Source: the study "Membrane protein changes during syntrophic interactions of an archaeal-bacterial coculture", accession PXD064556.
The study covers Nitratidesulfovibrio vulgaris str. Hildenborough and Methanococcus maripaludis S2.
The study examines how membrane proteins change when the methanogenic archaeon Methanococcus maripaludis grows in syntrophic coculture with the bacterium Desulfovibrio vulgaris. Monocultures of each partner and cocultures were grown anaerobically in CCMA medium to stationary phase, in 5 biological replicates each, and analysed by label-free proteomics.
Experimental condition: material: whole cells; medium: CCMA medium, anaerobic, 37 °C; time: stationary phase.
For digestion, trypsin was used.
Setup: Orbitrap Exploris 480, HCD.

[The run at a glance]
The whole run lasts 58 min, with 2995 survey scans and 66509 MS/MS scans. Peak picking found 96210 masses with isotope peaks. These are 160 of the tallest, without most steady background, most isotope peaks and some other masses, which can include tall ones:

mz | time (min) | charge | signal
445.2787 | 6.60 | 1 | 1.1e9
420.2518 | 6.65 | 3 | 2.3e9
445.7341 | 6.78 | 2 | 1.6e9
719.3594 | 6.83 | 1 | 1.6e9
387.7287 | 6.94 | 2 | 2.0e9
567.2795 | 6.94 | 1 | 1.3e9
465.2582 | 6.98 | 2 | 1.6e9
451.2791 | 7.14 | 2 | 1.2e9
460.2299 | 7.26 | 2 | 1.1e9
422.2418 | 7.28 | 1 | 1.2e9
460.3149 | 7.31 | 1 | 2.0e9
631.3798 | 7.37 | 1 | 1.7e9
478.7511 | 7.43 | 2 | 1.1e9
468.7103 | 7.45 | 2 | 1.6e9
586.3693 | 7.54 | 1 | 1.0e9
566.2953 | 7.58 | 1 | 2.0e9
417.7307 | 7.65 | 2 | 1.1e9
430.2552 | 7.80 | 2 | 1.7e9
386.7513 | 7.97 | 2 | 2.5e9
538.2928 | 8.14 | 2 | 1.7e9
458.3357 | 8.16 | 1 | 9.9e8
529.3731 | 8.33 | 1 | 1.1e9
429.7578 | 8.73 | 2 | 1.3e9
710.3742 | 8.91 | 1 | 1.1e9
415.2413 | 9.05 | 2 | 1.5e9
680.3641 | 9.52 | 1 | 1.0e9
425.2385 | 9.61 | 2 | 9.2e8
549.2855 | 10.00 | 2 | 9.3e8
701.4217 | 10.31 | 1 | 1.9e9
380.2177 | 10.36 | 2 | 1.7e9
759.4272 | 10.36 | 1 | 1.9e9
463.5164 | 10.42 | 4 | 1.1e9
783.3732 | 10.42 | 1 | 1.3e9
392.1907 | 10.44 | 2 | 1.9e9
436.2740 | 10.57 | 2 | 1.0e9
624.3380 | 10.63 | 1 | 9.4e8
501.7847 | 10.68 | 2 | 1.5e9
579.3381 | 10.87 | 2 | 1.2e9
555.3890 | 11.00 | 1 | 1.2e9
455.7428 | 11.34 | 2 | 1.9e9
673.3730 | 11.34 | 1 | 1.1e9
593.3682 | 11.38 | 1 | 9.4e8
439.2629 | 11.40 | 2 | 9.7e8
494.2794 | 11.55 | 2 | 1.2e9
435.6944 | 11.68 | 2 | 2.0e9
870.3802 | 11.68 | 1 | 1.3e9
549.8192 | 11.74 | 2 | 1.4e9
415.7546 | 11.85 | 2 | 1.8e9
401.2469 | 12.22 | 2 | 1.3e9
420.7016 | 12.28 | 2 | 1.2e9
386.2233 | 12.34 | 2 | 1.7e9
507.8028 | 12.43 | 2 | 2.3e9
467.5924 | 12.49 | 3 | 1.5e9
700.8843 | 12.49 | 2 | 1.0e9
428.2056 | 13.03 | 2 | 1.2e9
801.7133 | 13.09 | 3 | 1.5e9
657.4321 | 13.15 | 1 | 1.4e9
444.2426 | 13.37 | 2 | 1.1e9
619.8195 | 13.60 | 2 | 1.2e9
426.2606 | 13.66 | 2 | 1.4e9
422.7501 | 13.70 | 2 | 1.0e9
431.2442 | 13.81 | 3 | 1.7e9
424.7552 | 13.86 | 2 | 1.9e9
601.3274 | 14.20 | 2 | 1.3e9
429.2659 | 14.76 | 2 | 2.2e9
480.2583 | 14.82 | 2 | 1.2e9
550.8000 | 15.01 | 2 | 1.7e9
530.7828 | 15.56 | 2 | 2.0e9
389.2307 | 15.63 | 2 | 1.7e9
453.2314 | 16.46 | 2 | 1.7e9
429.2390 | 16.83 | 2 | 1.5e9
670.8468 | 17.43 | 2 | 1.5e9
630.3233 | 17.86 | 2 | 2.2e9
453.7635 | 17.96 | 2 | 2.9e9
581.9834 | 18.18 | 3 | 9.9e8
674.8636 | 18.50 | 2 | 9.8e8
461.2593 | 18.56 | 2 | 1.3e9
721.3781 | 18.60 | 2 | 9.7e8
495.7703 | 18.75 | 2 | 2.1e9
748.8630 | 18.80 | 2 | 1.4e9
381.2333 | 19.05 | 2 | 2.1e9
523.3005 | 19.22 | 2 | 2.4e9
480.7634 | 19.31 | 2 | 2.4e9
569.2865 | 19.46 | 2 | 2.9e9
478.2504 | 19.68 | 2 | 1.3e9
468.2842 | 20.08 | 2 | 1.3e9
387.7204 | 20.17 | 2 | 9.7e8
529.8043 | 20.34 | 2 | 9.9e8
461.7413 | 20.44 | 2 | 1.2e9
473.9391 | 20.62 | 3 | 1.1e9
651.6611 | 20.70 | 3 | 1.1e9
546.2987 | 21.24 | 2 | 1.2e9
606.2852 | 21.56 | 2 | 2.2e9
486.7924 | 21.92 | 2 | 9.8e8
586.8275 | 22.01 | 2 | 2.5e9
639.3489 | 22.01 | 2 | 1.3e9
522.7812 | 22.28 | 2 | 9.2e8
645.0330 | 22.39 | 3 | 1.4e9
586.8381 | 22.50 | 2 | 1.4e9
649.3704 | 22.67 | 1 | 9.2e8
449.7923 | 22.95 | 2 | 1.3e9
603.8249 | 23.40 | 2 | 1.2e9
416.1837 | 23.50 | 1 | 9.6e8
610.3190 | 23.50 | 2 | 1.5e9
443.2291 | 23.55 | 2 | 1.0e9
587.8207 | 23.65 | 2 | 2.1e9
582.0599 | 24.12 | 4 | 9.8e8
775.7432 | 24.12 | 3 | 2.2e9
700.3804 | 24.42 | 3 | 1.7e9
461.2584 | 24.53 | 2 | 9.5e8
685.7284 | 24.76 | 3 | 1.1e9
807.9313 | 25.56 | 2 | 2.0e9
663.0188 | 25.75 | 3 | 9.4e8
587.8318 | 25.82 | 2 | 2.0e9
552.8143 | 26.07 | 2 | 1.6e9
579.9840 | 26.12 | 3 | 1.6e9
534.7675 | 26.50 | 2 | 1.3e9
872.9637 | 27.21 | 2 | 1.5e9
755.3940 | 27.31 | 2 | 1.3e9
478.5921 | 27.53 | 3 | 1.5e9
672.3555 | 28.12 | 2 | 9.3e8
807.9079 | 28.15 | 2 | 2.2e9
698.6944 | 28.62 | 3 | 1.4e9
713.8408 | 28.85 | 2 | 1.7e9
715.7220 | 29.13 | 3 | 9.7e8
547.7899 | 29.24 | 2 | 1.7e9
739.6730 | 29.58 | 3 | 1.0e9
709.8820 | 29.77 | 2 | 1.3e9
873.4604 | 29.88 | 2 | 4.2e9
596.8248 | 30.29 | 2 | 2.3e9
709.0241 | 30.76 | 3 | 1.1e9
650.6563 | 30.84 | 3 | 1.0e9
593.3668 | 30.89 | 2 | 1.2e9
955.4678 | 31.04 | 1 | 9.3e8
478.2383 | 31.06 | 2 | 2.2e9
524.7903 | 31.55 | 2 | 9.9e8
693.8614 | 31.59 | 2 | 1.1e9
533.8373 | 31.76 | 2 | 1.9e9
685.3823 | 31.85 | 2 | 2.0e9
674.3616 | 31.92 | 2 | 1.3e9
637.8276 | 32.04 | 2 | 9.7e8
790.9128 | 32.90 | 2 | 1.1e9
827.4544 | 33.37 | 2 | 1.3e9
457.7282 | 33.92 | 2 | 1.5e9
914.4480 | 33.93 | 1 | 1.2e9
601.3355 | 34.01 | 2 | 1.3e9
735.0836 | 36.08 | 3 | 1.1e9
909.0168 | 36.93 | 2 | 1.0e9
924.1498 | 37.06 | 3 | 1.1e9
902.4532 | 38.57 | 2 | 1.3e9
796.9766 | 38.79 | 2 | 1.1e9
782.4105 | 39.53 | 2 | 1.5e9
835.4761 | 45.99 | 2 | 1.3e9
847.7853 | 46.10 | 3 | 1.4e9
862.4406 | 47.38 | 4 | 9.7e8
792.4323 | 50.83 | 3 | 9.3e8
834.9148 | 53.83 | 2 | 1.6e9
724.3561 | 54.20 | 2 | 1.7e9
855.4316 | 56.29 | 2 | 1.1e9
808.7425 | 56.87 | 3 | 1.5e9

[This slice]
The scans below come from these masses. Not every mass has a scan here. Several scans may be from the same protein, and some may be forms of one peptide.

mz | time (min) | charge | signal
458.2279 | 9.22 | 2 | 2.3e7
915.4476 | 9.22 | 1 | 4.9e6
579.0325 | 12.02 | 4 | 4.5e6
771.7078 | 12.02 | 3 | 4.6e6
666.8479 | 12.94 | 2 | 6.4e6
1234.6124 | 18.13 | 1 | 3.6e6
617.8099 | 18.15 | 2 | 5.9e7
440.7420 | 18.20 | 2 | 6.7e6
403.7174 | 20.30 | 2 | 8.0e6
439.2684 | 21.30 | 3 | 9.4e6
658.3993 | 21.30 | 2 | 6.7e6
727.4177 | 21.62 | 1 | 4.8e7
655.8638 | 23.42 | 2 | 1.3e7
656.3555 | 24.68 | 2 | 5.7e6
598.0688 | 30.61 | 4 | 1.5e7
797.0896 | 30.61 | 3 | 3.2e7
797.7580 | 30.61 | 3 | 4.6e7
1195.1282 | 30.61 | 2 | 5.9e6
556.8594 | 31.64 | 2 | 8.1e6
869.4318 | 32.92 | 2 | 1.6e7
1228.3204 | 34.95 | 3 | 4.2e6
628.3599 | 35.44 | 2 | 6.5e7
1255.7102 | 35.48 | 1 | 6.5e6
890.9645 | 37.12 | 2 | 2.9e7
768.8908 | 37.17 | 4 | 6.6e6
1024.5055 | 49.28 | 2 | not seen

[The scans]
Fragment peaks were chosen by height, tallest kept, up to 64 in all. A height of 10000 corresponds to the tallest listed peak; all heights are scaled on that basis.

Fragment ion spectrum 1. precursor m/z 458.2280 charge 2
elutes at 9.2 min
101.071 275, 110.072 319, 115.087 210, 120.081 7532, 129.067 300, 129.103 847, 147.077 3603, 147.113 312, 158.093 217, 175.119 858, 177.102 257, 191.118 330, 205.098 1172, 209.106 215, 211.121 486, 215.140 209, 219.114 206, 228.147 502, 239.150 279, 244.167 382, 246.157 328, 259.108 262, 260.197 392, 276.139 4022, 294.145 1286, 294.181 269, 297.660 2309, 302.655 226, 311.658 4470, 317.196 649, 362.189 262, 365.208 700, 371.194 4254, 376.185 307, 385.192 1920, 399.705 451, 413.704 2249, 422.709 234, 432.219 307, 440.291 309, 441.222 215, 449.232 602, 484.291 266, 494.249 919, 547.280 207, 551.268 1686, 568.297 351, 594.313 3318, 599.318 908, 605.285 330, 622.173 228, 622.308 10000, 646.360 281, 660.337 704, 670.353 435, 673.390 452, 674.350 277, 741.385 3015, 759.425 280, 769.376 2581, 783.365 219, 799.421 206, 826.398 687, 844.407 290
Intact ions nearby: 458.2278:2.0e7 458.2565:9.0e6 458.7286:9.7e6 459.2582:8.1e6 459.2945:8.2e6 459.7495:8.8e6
Putative IDs: {"ARHEGAFGA": "very high, 99%"}
Matched peaks:
622.31  b6
120.08  imm F
311.66  b6^2
276.14  b5^2
147.08  y2
594.31  a6
741.39  a7
769.38  b7
413.70  b8^2
385.19  b7^2
551.27  b5
294.15  y3
205.10  int FG
494.25  b4
365.21  b3
826.40  b8
228.15  b2
211.12  b2-NH3
605.29  b6-NH3
191.12  int AF-CO
110.07  imm H
376.19  b7-H2O^2
129.07  y2-H2O
844.41  y8
177.10  int FG-CO
422.71  y8^2
302.66  b6-H2O^2
219.11  int AF
Another precursor seems to contribute: VRIDDAAR, charge 2, m/z 458.26; its peaks: y1 175.12, y2 246.16, y3 317.20, y4 432.22, b4 484.29, b5 599.32, y6 660.34, b6 670.35

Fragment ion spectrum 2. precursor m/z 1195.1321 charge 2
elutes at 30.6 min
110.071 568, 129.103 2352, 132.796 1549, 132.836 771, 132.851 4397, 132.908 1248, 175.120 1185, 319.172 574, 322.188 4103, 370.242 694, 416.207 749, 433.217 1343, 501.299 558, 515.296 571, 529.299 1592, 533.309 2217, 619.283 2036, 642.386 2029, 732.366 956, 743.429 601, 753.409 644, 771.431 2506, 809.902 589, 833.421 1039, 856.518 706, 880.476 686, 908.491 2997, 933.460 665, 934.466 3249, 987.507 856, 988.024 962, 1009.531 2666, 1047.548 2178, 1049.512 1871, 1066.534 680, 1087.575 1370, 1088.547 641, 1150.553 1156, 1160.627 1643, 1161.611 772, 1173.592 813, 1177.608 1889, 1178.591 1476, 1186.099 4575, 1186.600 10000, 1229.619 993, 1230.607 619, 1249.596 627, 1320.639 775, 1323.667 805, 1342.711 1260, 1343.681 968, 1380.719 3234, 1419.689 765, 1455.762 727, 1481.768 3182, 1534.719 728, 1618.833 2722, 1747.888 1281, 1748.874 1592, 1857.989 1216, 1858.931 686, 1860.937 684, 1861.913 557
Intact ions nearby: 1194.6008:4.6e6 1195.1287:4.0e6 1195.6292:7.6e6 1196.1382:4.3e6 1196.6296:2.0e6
Putative IDs: {"SKAELLEHTGYIITTLGENGSR": "very high, 99%"}
Matched peaks:
1186.60  p-NH3^2
1186.10  p-H2O^2
934.47  y9
1380.72  y13
1481.77  y14
908.49  b8
1618.83  y15
1009.53  b9
771.43  b7
1047.55  y10
619.28  y6
642.39  b6
1049.51  b10-NH3
1160.63  y11
529.30  b5
1087.58  y20^2
433.22  y4
1747.89  y16
1342.71  b12
175.12  y1
833.42  y8
1229.62  b11
732.37  y7
987.51  y18^2
1323.67  y12
416.21  b4
1455.76  b13
1860.94  y17
1066.53  b10
753.41  b7-H2O
743.43  a7
809.90  y15^2
319.17  y3
110.07  imm H

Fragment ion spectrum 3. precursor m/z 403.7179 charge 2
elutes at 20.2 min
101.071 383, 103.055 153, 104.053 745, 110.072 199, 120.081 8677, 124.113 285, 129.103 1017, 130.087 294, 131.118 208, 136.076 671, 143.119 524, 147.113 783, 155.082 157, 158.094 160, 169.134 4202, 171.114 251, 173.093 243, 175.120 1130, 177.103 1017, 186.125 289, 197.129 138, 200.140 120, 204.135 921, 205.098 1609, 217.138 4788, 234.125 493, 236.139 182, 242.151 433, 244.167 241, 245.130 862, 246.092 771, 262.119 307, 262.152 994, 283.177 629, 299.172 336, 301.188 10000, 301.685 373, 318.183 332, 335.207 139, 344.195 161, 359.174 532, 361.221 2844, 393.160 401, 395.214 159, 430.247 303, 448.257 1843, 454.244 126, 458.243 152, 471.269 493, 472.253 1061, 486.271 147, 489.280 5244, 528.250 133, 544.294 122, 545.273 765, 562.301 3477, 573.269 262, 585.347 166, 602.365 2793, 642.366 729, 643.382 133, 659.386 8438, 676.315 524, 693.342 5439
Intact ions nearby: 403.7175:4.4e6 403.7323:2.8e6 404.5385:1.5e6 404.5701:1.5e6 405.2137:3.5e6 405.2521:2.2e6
Putative IDs: {"IMNFPGK": "very high, 99%"}
Matched peaks:
301.19  y3
120.08  imm F
693.34  y6
217.14  a2
562.30  y5
448.26  y4
129.10  y1-H2O
204.14  y2
245.13  b2
147.11  y1
246.09  int MN
545.27  y5-NH3
104.05  imm M
283.18  y3-H2O
359.17  b3
676.32  y6-NH3
234.13  int NF-CO
393.16  int MNF
262.12  int NF
430.25  y4-H2O
130.09  y1-NH3
186.13  y2-H2O
155.08  int PG
Another precursor seems to contribute: FGLQVSR, charge 2, m/z 403.73; its peaks: y1 175.12, b2 205.10, y2 262.15, b3 318.18, y3 361.22, y4 489.28, y5 602.37, y6 659.39

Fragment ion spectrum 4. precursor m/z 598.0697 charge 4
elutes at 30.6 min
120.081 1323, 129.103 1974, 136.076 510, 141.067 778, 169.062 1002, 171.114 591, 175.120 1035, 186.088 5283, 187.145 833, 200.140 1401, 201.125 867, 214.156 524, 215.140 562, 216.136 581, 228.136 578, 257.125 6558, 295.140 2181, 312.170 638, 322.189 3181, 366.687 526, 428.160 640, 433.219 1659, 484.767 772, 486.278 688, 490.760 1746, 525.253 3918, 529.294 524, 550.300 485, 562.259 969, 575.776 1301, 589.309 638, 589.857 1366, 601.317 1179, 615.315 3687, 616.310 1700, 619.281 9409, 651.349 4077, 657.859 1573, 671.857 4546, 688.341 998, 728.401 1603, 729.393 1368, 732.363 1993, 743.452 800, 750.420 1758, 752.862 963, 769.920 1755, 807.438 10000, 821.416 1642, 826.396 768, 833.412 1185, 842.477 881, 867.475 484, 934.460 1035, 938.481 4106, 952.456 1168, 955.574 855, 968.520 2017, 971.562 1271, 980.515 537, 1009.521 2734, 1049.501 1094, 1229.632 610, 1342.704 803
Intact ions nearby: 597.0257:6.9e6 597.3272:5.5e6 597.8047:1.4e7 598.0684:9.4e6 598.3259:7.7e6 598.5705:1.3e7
Same neutral mass as scan 2, in a different charge state and at about the same time. Recurring here: scan 2's b11, b12, y1, y4, y6, y7, y8 and y9.
Putative IDs: {"SKAELLEHTGYIITTLGENGSR": "very high, 99%"}
Matched peaks:
619.28  y6
671.86  b12^2
615.32  b11^2
1009.52  b9
732.36  y7
769.92  b14-H2O^2
433.22  y4
728.40  b13^2
833.41  y8
175.12  y1
934.46  y9
562.26  y5
1342.70  b12
1229.63  b11
216.14  b2
366.69  y7^2
529.29  b5
136.08  imm Y
Another precursor seems to contribute: ANAMGVTLDFR, charge 2, m/z 597.80; its peaks: b2 186.09, b3 257.13, y2 322.19, y4 550.30, y5 651.35, y6 750.42, y7 807.44, y8 938.48

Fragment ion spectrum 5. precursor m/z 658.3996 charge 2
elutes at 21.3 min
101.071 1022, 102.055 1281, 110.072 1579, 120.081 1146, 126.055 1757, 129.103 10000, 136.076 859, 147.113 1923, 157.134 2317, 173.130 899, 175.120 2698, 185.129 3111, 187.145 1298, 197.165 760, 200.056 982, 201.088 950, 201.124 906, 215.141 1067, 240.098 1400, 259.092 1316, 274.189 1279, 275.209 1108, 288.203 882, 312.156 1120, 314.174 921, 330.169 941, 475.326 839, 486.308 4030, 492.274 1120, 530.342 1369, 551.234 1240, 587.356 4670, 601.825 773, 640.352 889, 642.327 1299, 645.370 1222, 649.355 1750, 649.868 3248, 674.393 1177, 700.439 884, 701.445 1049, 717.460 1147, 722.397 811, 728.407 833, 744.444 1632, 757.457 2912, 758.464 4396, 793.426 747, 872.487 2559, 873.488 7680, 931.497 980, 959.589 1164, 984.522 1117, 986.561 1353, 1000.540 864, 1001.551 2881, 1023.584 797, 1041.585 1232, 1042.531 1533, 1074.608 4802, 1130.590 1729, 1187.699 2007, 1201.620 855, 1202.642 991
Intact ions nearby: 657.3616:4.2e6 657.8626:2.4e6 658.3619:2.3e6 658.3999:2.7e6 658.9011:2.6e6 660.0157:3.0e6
Putative IDs: {"KIDEIIESIKK": "high, 90%"}
Matched peaks:
129.10  y1-H2O
1074.61  y9
1187.70  y10
147.11  y1
102.06  imm E
1041.59  b9
959.59  y8
717.46  y6
275.21  y2
700.44  y6-NH3
475.33  y4
1023.58  b9-H2O
Another precursor seems to contribute: LAEQDGITPTLR, charge 2, m/z 657.36; its peaks: y1 175.12, b2 185.13, y2 288.20, b3 314.17, y4 486.31, y5 587.36, y7 757.46, y8 872.49

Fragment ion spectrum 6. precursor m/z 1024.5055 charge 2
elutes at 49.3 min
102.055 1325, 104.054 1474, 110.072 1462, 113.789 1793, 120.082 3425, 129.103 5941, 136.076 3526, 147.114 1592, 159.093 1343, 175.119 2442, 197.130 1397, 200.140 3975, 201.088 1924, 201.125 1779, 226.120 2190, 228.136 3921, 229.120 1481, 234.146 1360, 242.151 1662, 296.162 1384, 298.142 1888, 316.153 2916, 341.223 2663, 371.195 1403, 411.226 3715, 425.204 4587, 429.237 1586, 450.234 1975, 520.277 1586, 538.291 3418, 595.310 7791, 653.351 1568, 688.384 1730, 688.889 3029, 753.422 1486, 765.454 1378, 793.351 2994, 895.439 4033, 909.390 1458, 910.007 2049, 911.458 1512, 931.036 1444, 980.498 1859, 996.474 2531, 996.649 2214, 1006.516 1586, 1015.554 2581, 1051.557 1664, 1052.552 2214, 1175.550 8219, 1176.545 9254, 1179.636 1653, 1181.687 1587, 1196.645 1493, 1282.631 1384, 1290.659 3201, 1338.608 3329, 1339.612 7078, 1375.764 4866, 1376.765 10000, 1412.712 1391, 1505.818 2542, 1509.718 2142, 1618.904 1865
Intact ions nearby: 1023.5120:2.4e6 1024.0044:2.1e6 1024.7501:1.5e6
Putative IDs: none found

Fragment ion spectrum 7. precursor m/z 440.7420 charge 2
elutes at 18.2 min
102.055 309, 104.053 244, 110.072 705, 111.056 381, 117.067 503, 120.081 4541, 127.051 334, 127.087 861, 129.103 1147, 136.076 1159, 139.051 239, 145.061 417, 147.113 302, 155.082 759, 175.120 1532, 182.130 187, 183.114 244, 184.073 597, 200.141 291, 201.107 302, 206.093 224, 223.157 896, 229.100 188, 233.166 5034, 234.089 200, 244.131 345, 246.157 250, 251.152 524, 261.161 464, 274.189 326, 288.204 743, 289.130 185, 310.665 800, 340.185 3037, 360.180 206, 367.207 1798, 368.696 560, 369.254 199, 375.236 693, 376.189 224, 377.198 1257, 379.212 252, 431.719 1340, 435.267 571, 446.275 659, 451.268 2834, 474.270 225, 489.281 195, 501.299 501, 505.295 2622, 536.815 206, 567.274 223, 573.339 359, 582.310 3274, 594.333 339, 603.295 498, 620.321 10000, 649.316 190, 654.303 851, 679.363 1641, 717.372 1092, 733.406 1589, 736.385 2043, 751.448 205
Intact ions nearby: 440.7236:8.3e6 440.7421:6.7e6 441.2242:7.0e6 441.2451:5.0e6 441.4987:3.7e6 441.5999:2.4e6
Putative IDs: no confident match

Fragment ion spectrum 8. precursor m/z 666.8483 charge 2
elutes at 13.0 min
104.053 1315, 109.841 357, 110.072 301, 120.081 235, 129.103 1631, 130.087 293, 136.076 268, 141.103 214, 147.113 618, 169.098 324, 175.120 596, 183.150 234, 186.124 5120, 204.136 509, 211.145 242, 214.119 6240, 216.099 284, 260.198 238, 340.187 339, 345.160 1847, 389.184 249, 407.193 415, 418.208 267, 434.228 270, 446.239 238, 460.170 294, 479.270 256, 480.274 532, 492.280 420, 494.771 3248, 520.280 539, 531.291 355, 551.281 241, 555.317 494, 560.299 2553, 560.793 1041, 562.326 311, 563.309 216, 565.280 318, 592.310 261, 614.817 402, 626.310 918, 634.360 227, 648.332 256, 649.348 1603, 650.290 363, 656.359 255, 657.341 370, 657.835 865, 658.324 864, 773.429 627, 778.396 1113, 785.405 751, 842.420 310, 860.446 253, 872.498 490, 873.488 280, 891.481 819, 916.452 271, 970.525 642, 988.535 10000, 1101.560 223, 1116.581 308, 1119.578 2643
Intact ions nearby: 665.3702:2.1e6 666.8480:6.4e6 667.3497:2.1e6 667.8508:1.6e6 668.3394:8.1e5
Putative IDs: {"NVMPLESKTEGK": "very high, 99%"}
Matched peaks:
988.54  y9
214.12  b2
186.12  a2
494.77  y9^2
1119.58  y10
560.30  y10^2
345.16  b3
129.10  y1-H2O
649.35  y6
104.05  imm M
778.40  y7
657.84  p-H2O^2
658.32  p-NH3^2
891.48  y8
970.53  y9-H2O
147.11  y1
204.14  y2
555.32  int PLESK
340.19  int PLE
565.28  b10^2
562.33  y5
130.09  y1-NH3
434.23  y4
656.36  int PLESKT
211.15  int PL
551.28  y10-H2O^2
446.24  y8^2
183.15  int PL-CO
1101.56  y10-H2O

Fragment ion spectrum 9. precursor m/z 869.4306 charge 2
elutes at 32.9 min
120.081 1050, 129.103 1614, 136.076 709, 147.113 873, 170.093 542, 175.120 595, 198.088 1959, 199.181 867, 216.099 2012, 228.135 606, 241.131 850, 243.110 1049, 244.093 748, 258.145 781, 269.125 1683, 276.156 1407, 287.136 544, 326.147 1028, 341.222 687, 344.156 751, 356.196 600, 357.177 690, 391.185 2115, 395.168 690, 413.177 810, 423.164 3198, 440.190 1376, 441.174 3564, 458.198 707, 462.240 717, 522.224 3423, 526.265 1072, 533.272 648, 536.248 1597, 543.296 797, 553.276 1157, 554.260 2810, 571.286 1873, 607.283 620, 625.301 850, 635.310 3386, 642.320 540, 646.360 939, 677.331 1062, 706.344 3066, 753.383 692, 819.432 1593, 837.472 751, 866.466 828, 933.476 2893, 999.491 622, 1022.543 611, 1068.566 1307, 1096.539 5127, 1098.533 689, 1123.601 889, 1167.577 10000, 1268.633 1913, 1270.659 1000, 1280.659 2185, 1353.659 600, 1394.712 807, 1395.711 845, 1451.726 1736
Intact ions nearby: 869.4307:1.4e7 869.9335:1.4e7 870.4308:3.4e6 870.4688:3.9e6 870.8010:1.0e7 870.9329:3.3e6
Putative IDs: {"GGTAGNIAYNLALMDEK": "very high, 99%"}
Matched peaks:
1167.58  y10
1096.54  y9
441.17  b6-NH3
522.22  y4
635.31  y5
706.34  y6
933.48  y8
554.26  b7-NH3
1280.66  y11
391.19  y3
216.10  b3
198.09  b3-H2O
571.29  b7
1451.73  y13
269.13  b4-H2O
129.10  y1-H2O
819.43  y7
276.16  y2
440.19  b6-H2O
553.28  b7-H2O
243.11  int AGN
326.15  b5-H2O
147.11  y1
625.30  b8-NH3
1395.71  y12 isotope
1394.71  y12
258.15  y2-H2O
344.16  b5
462.24  int NIAY
136.08  imm Y
458.20  b6
228.14  int NI
356.20  int AGNI
287.14  b4
642.32  b8

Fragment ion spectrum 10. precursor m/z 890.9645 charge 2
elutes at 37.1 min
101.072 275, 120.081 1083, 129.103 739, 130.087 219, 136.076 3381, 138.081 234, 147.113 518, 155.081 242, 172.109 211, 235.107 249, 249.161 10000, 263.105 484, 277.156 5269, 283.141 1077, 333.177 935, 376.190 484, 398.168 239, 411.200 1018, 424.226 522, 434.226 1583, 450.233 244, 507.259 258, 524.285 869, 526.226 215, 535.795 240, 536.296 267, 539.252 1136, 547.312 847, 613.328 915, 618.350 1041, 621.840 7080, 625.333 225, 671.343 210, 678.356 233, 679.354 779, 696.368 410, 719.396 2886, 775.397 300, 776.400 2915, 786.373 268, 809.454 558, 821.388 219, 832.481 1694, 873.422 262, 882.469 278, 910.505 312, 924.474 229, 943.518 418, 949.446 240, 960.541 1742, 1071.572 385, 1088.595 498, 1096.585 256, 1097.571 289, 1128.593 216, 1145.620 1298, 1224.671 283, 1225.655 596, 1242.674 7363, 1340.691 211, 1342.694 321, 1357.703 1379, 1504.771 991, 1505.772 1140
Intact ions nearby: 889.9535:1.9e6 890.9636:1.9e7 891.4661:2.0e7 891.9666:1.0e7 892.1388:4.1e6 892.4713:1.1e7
Putative IDs: {"YIFDPGQQITALTGEK": "very high, 99%"}
Matched peaks:
249.16  a2
1242.67  y12
621.84  y12^2
277.16  b2
136.08  imm Y
719.40  y7
960.54  y9
832.48  y8
434.23  y4
1357.70  y13
1145.62  y11
1505.77  b14
539.25  b4
120.08  imm F
283.14  int PGQ
618.35  y6
411.20  int PGQQ
1504.77  y14
333.18  y3
613.33  y12-NH3^2
524.29  int PGQQI
547.31  y5
679.35  y13^2
129.10  y1-H2O
1225.66  y12-NH3
424.23  b3
147.11  y1
1088.60  y10
263.11  int FD
376.19  int IFD
943.52  y9-NH3
1071.57  y10-NH3
1224.67  y12-H2O
101.07  imm Q
536.30  y10-H2O^2 isotope
235.11  int FD-CO
155.08  int PG
535.80  y10-H2O^2
949.45  b8
398.17  int DPGQ
625.33  int PGQQIT
130.09  y1-NH3
821.39  b7
1128.59  y11-NH3

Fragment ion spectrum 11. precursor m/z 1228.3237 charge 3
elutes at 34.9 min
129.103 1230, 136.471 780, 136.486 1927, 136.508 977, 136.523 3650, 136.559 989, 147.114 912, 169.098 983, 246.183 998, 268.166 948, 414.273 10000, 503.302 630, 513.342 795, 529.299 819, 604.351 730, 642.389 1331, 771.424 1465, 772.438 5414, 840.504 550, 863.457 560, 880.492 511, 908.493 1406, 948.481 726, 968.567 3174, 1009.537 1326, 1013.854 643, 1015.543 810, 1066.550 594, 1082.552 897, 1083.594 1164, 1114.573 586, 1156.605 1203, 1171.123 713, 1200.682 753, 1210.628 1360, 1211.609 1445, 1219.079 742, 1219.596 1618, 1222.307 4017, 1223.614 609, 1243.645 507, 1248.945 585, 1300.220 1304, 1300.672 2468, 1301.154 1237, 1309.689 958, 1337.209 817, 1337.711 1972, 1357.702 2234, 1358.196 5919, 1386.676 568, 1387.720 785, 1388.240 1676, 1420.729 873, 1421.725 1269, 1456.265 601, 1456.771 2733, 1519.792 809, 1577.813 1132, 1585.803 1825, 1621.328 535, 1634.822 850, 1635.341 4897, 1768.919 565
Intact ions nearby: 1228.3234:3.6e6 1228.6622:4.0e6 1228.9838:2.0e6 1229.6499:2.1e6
Putative IDs: {"SKAELLEHTGYIITTLGENGSRIDN[Deamidated]GAPVMVPAVK at M+1": "moderate, 70%", "SKAELLEHTGYIITTLGEN[Deamidated]GSRIDNGAPVMVPAVK at M+1": "very low, 15%"}
Matched peaks for the first candidate:
414.27  y4
1358.20  b25^2 isotope
1222.31  p-NH3^3
968.57  y10
1456.77  y28^2 isotope
1357.70  b25^2
1337.71  y26^2 isotope
771.42  b7
1211.61  b11-H2O
908.49  b8
642.39  b6
1009.54  b9
1421.73  b27^2
129.10  y1-H2O
1083.59  y11
246.18  y2
268.17  int APV
147.11  y1
1634.82  b31^2
529.30  b5
1337.21  y26^2
1519.79  b29^2
513.34  y5
1387.72  y27^2
1456.27  y28^2
1066.55  b10
863.46  y17^2
840.50  y8
880.49  a8

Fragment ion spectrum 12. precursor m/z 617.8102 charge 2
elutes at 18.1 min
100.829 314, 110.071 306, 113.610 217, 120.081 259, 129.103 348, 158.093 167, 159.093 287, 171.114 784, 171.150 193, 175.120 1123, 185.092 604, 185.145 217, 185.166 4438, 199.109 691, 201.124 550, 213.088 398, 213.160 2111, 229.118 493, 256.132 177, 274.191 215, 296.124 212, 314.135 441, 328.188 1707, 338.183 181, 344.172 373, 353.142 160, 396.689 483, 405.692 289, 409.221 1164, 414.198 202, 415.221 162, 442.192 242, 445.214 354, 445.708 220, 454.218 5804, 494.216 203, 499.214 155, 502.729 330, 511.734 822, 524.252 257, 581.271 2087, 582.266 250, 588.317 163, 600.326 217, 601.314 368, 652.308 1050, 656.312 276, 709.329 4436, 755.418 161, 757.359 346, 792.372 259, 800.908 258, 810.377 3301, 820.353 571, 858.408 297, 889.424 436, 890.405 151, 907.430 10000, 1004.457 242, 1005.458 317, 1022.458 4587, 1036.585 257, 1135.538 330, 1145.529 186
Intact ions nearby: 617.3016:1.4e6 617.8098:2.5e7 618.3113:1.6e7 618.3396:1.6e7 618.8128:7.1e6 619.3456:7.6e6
Putative IDs: {"VLDPTGAGDAYR": "very high, 99%"}
Matched peaks:
907.43  y9
454.22  y9^2
1022.46  y10
185.17  a2
709.33  y7
810.38  y8
213.16  b2
581.27  y5
328.19  b3
409.22  y3
175.12  y1
652.31  y6
511.73  y10^2
171.11  int PT-CO
199.11  int PT
185.09  int DP-CO
201.12  int LD-CO
229.12  int LD
396.69  y8-H2O^2
314.14  int DPT
889.42  y9-H2O
213.09  int DP
445.21  y9-H2O^2
1135.54  y11
502.73  y10-H2O^2
405.69  y8^2
792.37  y8-H2O
524.25  y4
445.71  y9-NH3^2
296.12  int DPT-H2O
338.18  y2
256.13  int PTG
158.09  y1-NH3
499.21  int PTGAGD
890.41  y9-NH3

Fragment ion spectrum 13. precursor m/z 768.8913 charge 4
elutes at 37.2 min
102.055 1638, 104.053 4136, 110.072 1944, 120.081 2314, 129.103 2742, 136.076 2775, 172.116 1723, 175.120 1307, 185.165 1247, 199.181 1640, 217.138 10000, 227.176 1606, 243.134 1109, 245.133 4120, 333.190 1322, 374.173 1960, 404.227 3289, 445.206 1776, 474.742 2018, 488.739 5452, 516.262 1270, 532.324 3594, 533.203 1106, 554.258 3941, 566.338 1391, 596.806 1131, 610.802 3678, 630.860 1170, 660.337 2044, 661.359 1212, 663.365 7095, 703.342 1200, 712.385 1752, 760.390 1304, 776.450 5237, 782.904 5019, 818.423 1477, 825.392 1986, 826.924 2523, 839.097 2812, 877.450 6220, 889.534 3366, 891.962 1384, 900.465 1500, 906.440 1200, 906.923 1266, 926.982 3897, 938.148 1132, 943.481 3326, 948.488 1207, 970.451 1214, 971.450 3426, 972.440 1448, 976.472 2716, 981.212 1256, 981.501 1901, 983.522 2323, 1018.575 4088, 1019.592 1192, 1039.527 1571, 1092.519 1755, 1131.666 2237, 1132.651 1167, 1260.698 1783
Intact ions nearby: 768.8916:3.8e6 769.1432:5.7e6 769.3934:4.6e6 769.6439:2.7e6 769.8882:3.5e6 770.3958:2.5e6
Putative IDs: {"MLEAIHGSHMLVTNDYELELIMKATGR": "very high, 99%"}
Matched peaks:
217.14  a2
663.37  y6
877.45  y15^2
488.74  b9^2
776.45  y7
104.05  imm M
245.13  b2
1018.58  y9
554.26  b10^2
926.98  y16^2
610.80  b11^2
532.32  y5
971.45  b17^2
889.53  y8
943.48  y25^3
404.23  y4
839.10  y22^3
136.08  imm Y
976.47  b9
826.92  y14^2
983.52  y17^2
1131.67  y10
660.34  b12^2
825.39  b15^2
374.17  b3
110.07  imm H
1260.70  y11
1092.52  b19^2
712.39  y12^2
199.18  int LI-CO
102.06  imm E
227.18  int LI
900.47  y24^3
566.34  y10^2
333.19  y3
175.12  y1
906.92  b16^2
630.86  y11^2
243.13  int LE

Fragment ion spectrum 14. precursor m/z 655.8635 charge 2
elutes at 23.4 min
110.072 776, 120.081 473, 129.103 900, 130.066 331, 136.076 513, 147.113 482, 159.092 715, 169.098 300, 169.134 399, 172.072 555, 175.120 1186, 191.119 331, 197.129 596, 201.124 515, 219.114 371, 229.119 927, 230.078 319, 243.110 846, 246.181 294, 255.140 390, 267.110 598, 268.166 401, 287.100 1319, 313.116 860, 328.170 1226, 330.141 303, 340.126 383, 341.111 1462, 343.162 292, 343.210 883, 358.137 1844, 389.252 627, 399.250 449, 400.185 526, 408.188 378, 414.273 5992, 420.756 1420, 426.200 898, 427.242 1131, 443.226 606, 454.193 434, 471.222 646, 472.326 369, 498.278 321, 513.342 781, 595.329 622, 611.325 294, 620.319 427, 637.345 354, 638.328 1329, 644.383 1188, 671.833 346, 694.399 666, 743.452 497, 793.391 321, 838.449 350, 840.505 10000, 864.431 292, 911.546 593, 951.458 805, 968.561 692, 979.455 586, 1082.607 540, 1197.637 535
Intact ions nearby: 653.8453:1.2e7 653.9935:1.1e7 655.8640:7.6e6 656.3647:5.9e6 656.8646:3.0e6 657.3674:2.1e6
Putative IDs: {"IDNGAPVMVPAVK": "very high, 99%"}
Matched peaks:
840.51  y8
414.27  y4
358.14  int DNGA
420.76  y8^2
287.10  int DNG
328.17  int PVM
644.38  y6
427.24  int PVMV
229.12  b2
129.10  y1-H2O
243.11  int NGA
513.34  y5
968.56  y10
471.22  b5
595.33  int PVMVPA
443.23  a5
197.13  int PV
911.55  y9
172.07  int NG
1082.61  y11
1197.64  y12
400.19  b4
201.12  a2
743.45  y7
147.11  y1
454.19  b5-NH3
268.17  int APV
169.13  int PV-CO
230.08  int DN
169.10  int AP
246.18  y2
343.16  b3

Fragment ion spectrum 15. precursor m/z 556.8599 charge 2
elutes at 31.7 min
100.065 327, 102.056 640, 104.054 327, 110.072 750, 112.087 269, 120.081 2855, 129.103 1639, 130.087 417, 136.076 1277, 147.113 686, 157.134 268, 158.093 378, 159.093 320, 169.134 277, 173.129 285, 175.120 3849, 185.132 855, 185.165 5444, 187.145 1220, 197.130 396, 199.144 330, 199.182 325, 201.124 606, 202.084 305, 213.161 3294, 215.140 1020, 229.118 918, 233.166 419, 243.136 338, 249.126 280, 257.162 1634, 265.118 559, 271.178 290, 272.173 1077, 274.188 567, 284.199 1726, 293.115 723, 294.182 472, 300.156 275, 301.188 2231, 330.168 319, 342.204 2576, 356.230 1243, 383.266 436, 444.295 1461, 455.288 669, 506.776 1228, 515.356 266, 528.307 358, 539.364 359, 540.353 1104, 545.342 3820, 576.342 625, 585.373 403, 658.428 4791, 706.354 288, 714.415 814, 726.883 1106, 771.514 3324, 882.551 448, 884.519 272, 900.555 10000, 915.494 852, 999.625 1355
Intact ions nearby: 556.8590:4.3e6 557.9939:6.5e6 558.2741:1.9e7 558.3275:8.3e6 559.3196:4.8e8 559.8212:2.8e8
Putative IDs: {"IVEIITGVIR": "very high, 99%"}
Matched peaks:
900.56  y8
185.17  a2
658.43  y6
175.12  y1
545.34  y5
771.51  y7
213.16  b2
342.20  b3
444.30  y4
999.63  y9
187.15  int IT-CO
215.14  int IT
229.12  int VE
455.29  b4
102.06  imm E
201.12  int VE-CO
882.55  y8-H2O
197.13  int IT-H2O
158.09  y1-NH3
243.14  int EI
271.18  y2-NH3
112.09  imm R-NH3

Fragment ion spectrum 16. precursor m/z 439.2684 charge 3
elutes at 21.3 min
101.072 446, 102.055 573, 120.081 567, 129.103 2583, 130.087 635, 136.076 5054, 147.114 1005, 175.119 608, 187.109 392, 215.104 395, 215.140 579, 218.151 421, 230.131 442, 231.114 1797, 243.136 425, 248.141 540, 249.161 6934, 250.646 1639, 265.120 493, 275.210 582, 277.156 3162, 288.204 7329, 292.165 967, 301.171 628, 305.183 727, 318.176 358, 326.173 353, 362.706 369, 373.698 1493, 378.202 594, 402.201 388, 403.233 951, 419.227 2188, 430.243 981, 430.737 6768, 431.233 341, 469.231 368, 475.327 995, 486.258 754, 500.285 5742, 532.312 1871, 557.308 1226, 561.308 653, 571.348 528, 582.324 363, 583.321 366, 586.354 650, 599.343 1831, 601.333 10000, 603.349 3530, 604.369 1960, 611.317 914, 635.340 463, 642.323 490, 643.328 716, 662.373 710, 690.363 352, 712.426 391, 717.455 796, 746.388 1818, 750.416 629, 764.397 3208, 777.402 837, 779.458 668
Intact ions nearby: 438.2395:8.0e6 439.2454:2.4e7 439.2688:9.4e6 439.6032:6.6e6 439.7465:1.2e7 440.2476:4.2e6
The same neutral mass as scan 5, at another charge and at about the same time. Shared peaks include scan 5's y1, y2, y4 and y6.
Putative IDs: {"KIDEIIESIKK": "high, 90%"}
Matched peaks:
129.10  y1-H2O
604.37  y5
599.34  b5
147.11  y1
475.33  y4
717.46  y6
486.26  b4
586.35  y5-H2O
130.09  y1-NH3
275.21  y2
102.06  imm E
571.35  a5
712.43  b6
469.23  b4-NH3
Another precursor seems to contribute: LYTPDLR, charge 2, m/z 439.24; its peaks: y1 175.12, b2 277.16, y2 288.20, b3 378.20, y3 403.23, y4 500.29, y5 601.33, y6 764.40

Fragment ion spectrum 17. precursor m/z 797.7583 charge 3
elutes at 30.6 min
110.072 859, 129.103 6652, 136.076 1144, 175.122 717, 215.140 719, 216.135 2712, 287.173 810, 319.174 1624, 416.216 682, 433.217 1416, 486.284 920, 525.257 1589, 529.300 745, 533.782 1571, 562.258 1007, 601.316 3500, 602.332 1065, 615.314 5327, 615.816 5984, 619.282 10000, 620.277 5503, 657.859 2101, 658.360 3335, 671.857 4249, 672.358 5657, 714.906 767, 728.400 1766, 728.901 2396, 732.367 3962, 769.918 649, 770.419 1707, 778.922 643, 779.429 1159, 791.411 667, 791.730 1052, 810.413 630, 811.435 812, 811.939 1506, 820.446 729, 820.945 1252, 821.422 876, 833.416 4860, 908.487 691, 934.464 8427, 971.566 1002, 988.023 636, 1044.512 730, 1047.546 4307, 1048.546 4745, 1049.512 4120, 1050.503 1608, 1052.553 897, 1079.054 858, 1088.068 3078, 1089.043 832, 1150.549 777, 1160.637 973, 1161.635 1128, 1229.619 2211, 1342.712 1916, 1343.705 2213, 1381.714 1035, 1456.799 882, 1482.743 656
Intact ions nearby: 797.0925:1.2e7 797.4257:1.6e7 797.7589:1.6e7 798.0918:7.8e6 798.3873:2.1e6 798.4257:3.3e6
Putative IDs: {"SKAELLEHTGYIITTLGENGSR at M+2": "very high, 99%"}
Matched peaks:
619.28  y6
934.46  y9
615.82  b11^2 isotope
672.36  b12^2 isotope
615.31  b11^2
833.42  y8
1048.55  b10-H2O
1047.55  y10
671.86  b12^2
732.37  y7
216.14  b2
728.90  b13^2 isotope
1343.71  b12 isotope
1229.62  b11
1342.71  b12
728.40  b13^2
770.42  b14-H2O^2 isotope
319.17  y3
533.78  b10^2
433.22  y4
820.95  b15-H2O^2 isotope
779.43  b14^2 isotope
136.08  imm Y
1161.64  y11 isotope
562.26  y5
1160.64  y11
110.07  imm H
1079.05  y20-NH3^2
287.17  b3
529.30  b5
820.45  b15-H2O^2
215.14  int IT
175.12  y1
908.49  b8
416.22  b4
791.41  p-NH3^3
769.92  b14-H2O^2
778.92  b14^2

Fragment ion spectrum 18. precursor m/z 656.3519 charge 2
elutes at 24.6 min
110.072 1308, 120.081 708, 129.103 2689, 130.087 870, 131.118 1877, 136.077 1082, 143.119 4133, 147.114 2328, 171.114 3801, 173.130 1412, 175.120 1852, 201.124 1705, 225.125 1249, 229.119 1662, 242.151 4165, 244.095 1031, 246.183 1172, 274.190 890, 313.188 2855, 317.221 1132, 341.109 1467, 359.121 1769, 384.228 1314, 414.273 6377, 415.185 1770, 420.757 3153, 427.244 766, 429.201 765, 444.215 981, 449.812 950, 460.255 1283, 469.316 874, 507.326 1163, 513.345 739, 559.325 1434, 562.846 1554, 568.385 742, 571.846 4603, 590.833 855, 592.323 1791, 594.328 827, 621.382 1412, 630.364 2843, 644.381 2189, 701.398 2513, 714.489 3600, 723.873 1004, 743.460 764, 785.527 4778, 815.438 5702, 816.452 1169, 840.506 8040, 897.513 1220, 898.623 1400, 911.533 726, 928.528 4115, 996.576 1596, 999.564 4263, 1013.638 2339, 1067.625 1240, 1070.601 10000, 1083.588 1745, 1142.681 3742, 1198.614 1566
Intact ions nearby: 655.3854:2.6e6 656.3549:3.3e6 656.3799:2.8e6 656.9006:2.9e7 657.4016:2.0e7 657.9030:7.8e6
Against scan 14, the neutral mass is about 0.98 Da heavier. Shared peaks include that scan's y2, y4, y5, y6, y7, y8, y8^2 and y9. Shifted by that mass: scan 14's y11 to 1083.59, y12 to 1198.61.
Putative IDs: {"IDN[Deamidated]GAPVMVPAVK": "very high, 98%"}
Matched peaks:
840.51  y8
414.27  y4
420.76  y8^2
129.10  y1-H2O
147.11  y1
644.38  y6
359.12  int DN[Deamidated]GA
1083.59  y11
201.12  a2
229.12  b2
1198.61  y12
246.18  y2
317.22  y3
244.10  int N[Deamidated]GA
130.09  y1-NH3
743.46  y7
513.35  y5
911.53  y9

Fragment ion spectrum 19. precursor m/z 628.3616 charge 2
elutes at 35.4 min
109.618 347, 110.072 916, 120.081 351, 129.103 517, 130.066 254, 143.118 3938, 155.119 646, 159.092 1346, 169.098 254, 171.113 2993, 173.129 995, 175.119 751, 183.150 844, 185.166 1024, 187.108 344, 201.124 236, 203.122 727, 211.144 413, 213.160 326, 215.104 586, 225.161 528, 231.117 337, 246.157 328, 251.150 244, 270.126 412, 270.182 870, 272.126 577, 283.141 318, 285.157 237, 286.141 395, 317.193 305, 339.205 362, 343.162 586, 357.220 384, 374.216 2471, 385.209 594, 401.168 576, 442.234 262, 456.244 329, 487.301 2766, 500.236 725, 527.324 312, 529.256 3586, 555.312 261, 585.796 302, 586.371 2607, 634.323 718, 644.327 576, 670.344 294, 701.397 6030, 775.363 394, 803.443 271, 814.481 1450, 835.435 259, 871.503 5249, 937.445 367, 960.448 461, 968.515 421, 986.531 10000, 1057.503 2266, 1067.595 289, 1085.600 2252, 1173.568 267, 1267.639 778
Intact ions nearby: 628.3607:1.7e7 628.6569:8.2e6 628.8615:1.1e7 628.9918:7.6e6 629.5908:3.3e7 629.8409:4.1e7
Putative IDs: {"GLVDGLDVLGAAR": "very high, 99%"}
Matched peaks:
986.53  y10
701.40  y7
871.50  y9
143.12  a2
171.11  b2
487.30  y5
586.37  y6
374.22  y4
1085.60  y11
814.48  y8
185.17  int LV-CO
270.18  b3
175.12  y1
385.21  b4
215.10  int VD
272.13  int VDG
401.17  int DGLD
968.52  y10-H2O
286.14  int DGL
187.11  int VD-CO
246.16  y2
213.16  int LV
527.32  a6
317.19  y3
670.34  b7
1067.60  y11-H2O
442.23  b5
555.31  b6
Another precursor seems to contribute: VMWTVPLPGQMGFHQR, charge 3, m/z 628.65; its peaks: b2 231.12, y5 644.33, y8 960.45, y9 1057.50, y11 1267.64

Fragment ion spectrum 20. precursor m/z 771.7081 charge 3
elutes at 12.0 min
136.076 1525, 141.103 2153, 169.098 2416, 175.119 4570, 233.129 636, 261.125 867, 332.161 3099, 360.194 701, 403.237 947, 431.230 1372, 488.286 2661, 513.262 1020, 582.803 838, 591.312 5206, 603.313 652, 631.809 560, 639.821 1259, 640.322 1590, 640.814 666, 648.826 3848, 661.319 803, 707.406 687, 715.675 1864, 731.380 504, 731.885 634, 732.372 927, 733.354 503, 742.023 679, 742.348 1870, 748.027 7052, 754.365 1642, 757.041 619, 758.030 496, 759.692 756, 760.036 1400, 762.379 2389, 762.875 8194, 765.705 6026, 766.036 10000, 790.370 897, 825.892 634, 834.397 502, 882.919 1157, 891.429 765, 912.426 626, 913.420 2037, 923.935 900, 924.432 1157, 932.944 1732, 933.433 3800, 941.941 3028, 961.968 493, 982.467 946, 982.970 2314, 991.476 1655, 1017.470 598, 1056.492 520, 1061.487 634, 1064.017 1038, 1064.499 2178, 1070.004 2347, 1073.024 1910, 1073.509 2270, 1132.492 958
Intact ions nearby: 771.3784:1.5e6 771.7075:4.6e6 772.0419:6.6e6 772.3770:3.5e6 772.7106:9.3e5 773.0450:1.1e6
Putative IDs: {"APYVTNANADDRHREDALER": "very high, 99%"}
Matched peaks:
766.04  p-NH3^3
748.03  y19^3
765.71  p-H2O^3
591.31  y9^2
175.12  y1
648.83  y10^2
933.43  y16-NH3^2
332.16  b3
941.94  y16^2
488.29  y4
169.10  b2
1070.00  b19^2
982.97  y17-NH3^2
1064.50  y18-NH3^2
141.10  a2
913.42  b16^2
1073.02  y18^2
715.68  y18^3
932.94  y16-H2O^2
991.48  y17^2
640.32  y10-NH3^2
136.08  imm Y
431.23  b4
639.82  y10-H2O^2
882.92  y15-NH3^2
1064.02  y18-H2O^2
513.26  y8^2
1132.49  b11
403.24  a4
982.47  y17-H2O^2
790.37  y13-NH3^2
261.13  int PY
582.80  y9-NH3^2
661.32  y17^3
891.43  y15^2
360.19  int PYV
603.31  y5
233.13  int PY-CO
825.89  y14-NH3^2
1061.49  b19-NH3^2
1017.47  b10
733.35  y12-NH3^2
834.40  y14^2

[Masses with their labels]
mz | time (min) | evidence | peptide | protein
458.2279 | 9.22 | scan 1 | ARHEGAFGA | Carbohydrate kinase, PfkB family (Q72DE1)
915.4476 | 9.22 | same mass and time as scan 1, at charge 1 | ARHEGAFGA | Carbohydrate kinase, PfkB family (Q72DE1)
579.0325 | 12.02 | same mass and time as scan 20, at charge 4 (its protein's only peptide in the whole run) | APYVTNANADDRHREDALER | Glycosyl transferase, group 2 family protein (Q726W2) (rests on one peptide)
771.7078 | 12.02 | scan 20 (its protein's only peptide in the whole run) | APYVTNANADDRHREDALER | Glycosyl transferase, group 2 family protein (Q726W2) (rests on one peptide)
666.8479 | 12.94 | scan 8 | NVMPLESKTEGK | mcrC
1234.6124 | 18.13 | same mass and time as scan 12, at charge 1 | VLDPTGAGDAYR | Carbohydrate kinase, PfkB family (Q72DE1)
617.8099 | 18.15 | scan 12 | VLDPTGAGDAYR | Carbohydrate kinase, PfkB family (Q72DE1)
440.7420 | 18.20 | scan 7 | unlabelled | -
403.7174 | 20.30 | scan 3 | IMNFPGK | Carbohydrate kinase, PfkB family (Q72DE1)
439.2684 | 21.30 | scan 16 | KIDEIIESIKK | mcrC
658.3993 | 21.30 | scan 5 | KIDEIIESIKK | mcrC
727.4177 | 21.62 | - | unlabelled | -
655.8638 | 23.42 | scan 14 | IDNGAPVMVPAVK | Carbohydrate kinase, PfkB family (Q72DE1)
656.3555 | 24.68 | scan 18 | IDN[Deamidated]GAPVMVPAVK | Carbohydrate kinase, PfkB family (Q72DE1)
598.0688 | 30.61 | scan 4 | SKAELLEHTGYIITTLGENGSR | Carbohydrate kinase, PfkB family (Q72DE1)
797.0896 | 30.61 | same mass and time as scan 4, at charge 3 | SKAELLEHTGYIITTLGENGSR | Carbohydrate kinase, PfkB family (Q72DE1)
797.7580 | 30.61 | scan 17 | SKAELLEHTGYIITTLGENGSR at M+2 | Carbohydrate kinase, PfkB family (Q72DE1)
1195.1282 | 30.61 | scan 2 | SKAELLEHTGYIITTLGENGSR | Carbohydrate kinase, PfkB family (Q72DE1)
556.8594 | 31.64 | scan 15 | IVEIITGVIR | mcrC
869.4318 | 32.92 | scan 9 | GGTAGNIAYNLALMDEK | Carbohydrate kinase, PfkB family (Q72DE1)
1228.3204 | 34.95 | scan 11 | SKAELLEHTGYIITTLGENGSRIDN[Deamidated]GAPVMVPAVK at M+1 (uncertain) | Carbohydrate kinase, PfkB family (Q72DE1)
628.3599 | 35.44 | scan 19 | GLVDGLDVLGAAR | Carbohydrate kinase, PfkB family (Q72DE1)
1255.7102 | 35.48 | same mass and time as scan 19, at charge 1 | GLVDGLDVLGAAR | Carbohydrate kinase, PfkB family (Q72DE1)
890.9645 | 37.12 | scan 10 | YIFDPGQQITALTGEK | Carbohydrate kinase, PfkB family (Q72DE1)
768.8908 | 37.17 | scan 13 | MLEAIHGSHMLVTNDYELELIMKATGR | Carbohydrate kinase, PfkB family (Q72DE1)
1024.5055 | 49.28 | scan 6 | unlabelled | -

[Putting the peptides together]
- Scans 1, 2, 3, 4, 9, 10, 11, 12, 13, 14, 17, 18 and 19: 10 peptides of Carbohydrate kinase, PfkB family (DVU_0988, Q72DE1, Nitratidesulfovibrio vulgaris). These scans cover residues 14-20, 47-63, 163-240, 244-255, 261-273 and 300-308 of its 308 residues.
- Scans 5, 8, 15 and 16: 3 peptides of Methyl-coenzyme M reductase operon protein C (mcrC, Q6LWZ7, Methanococcus maripaludis). These scans cover residues 156-177 and 185-195 of its 198 residues.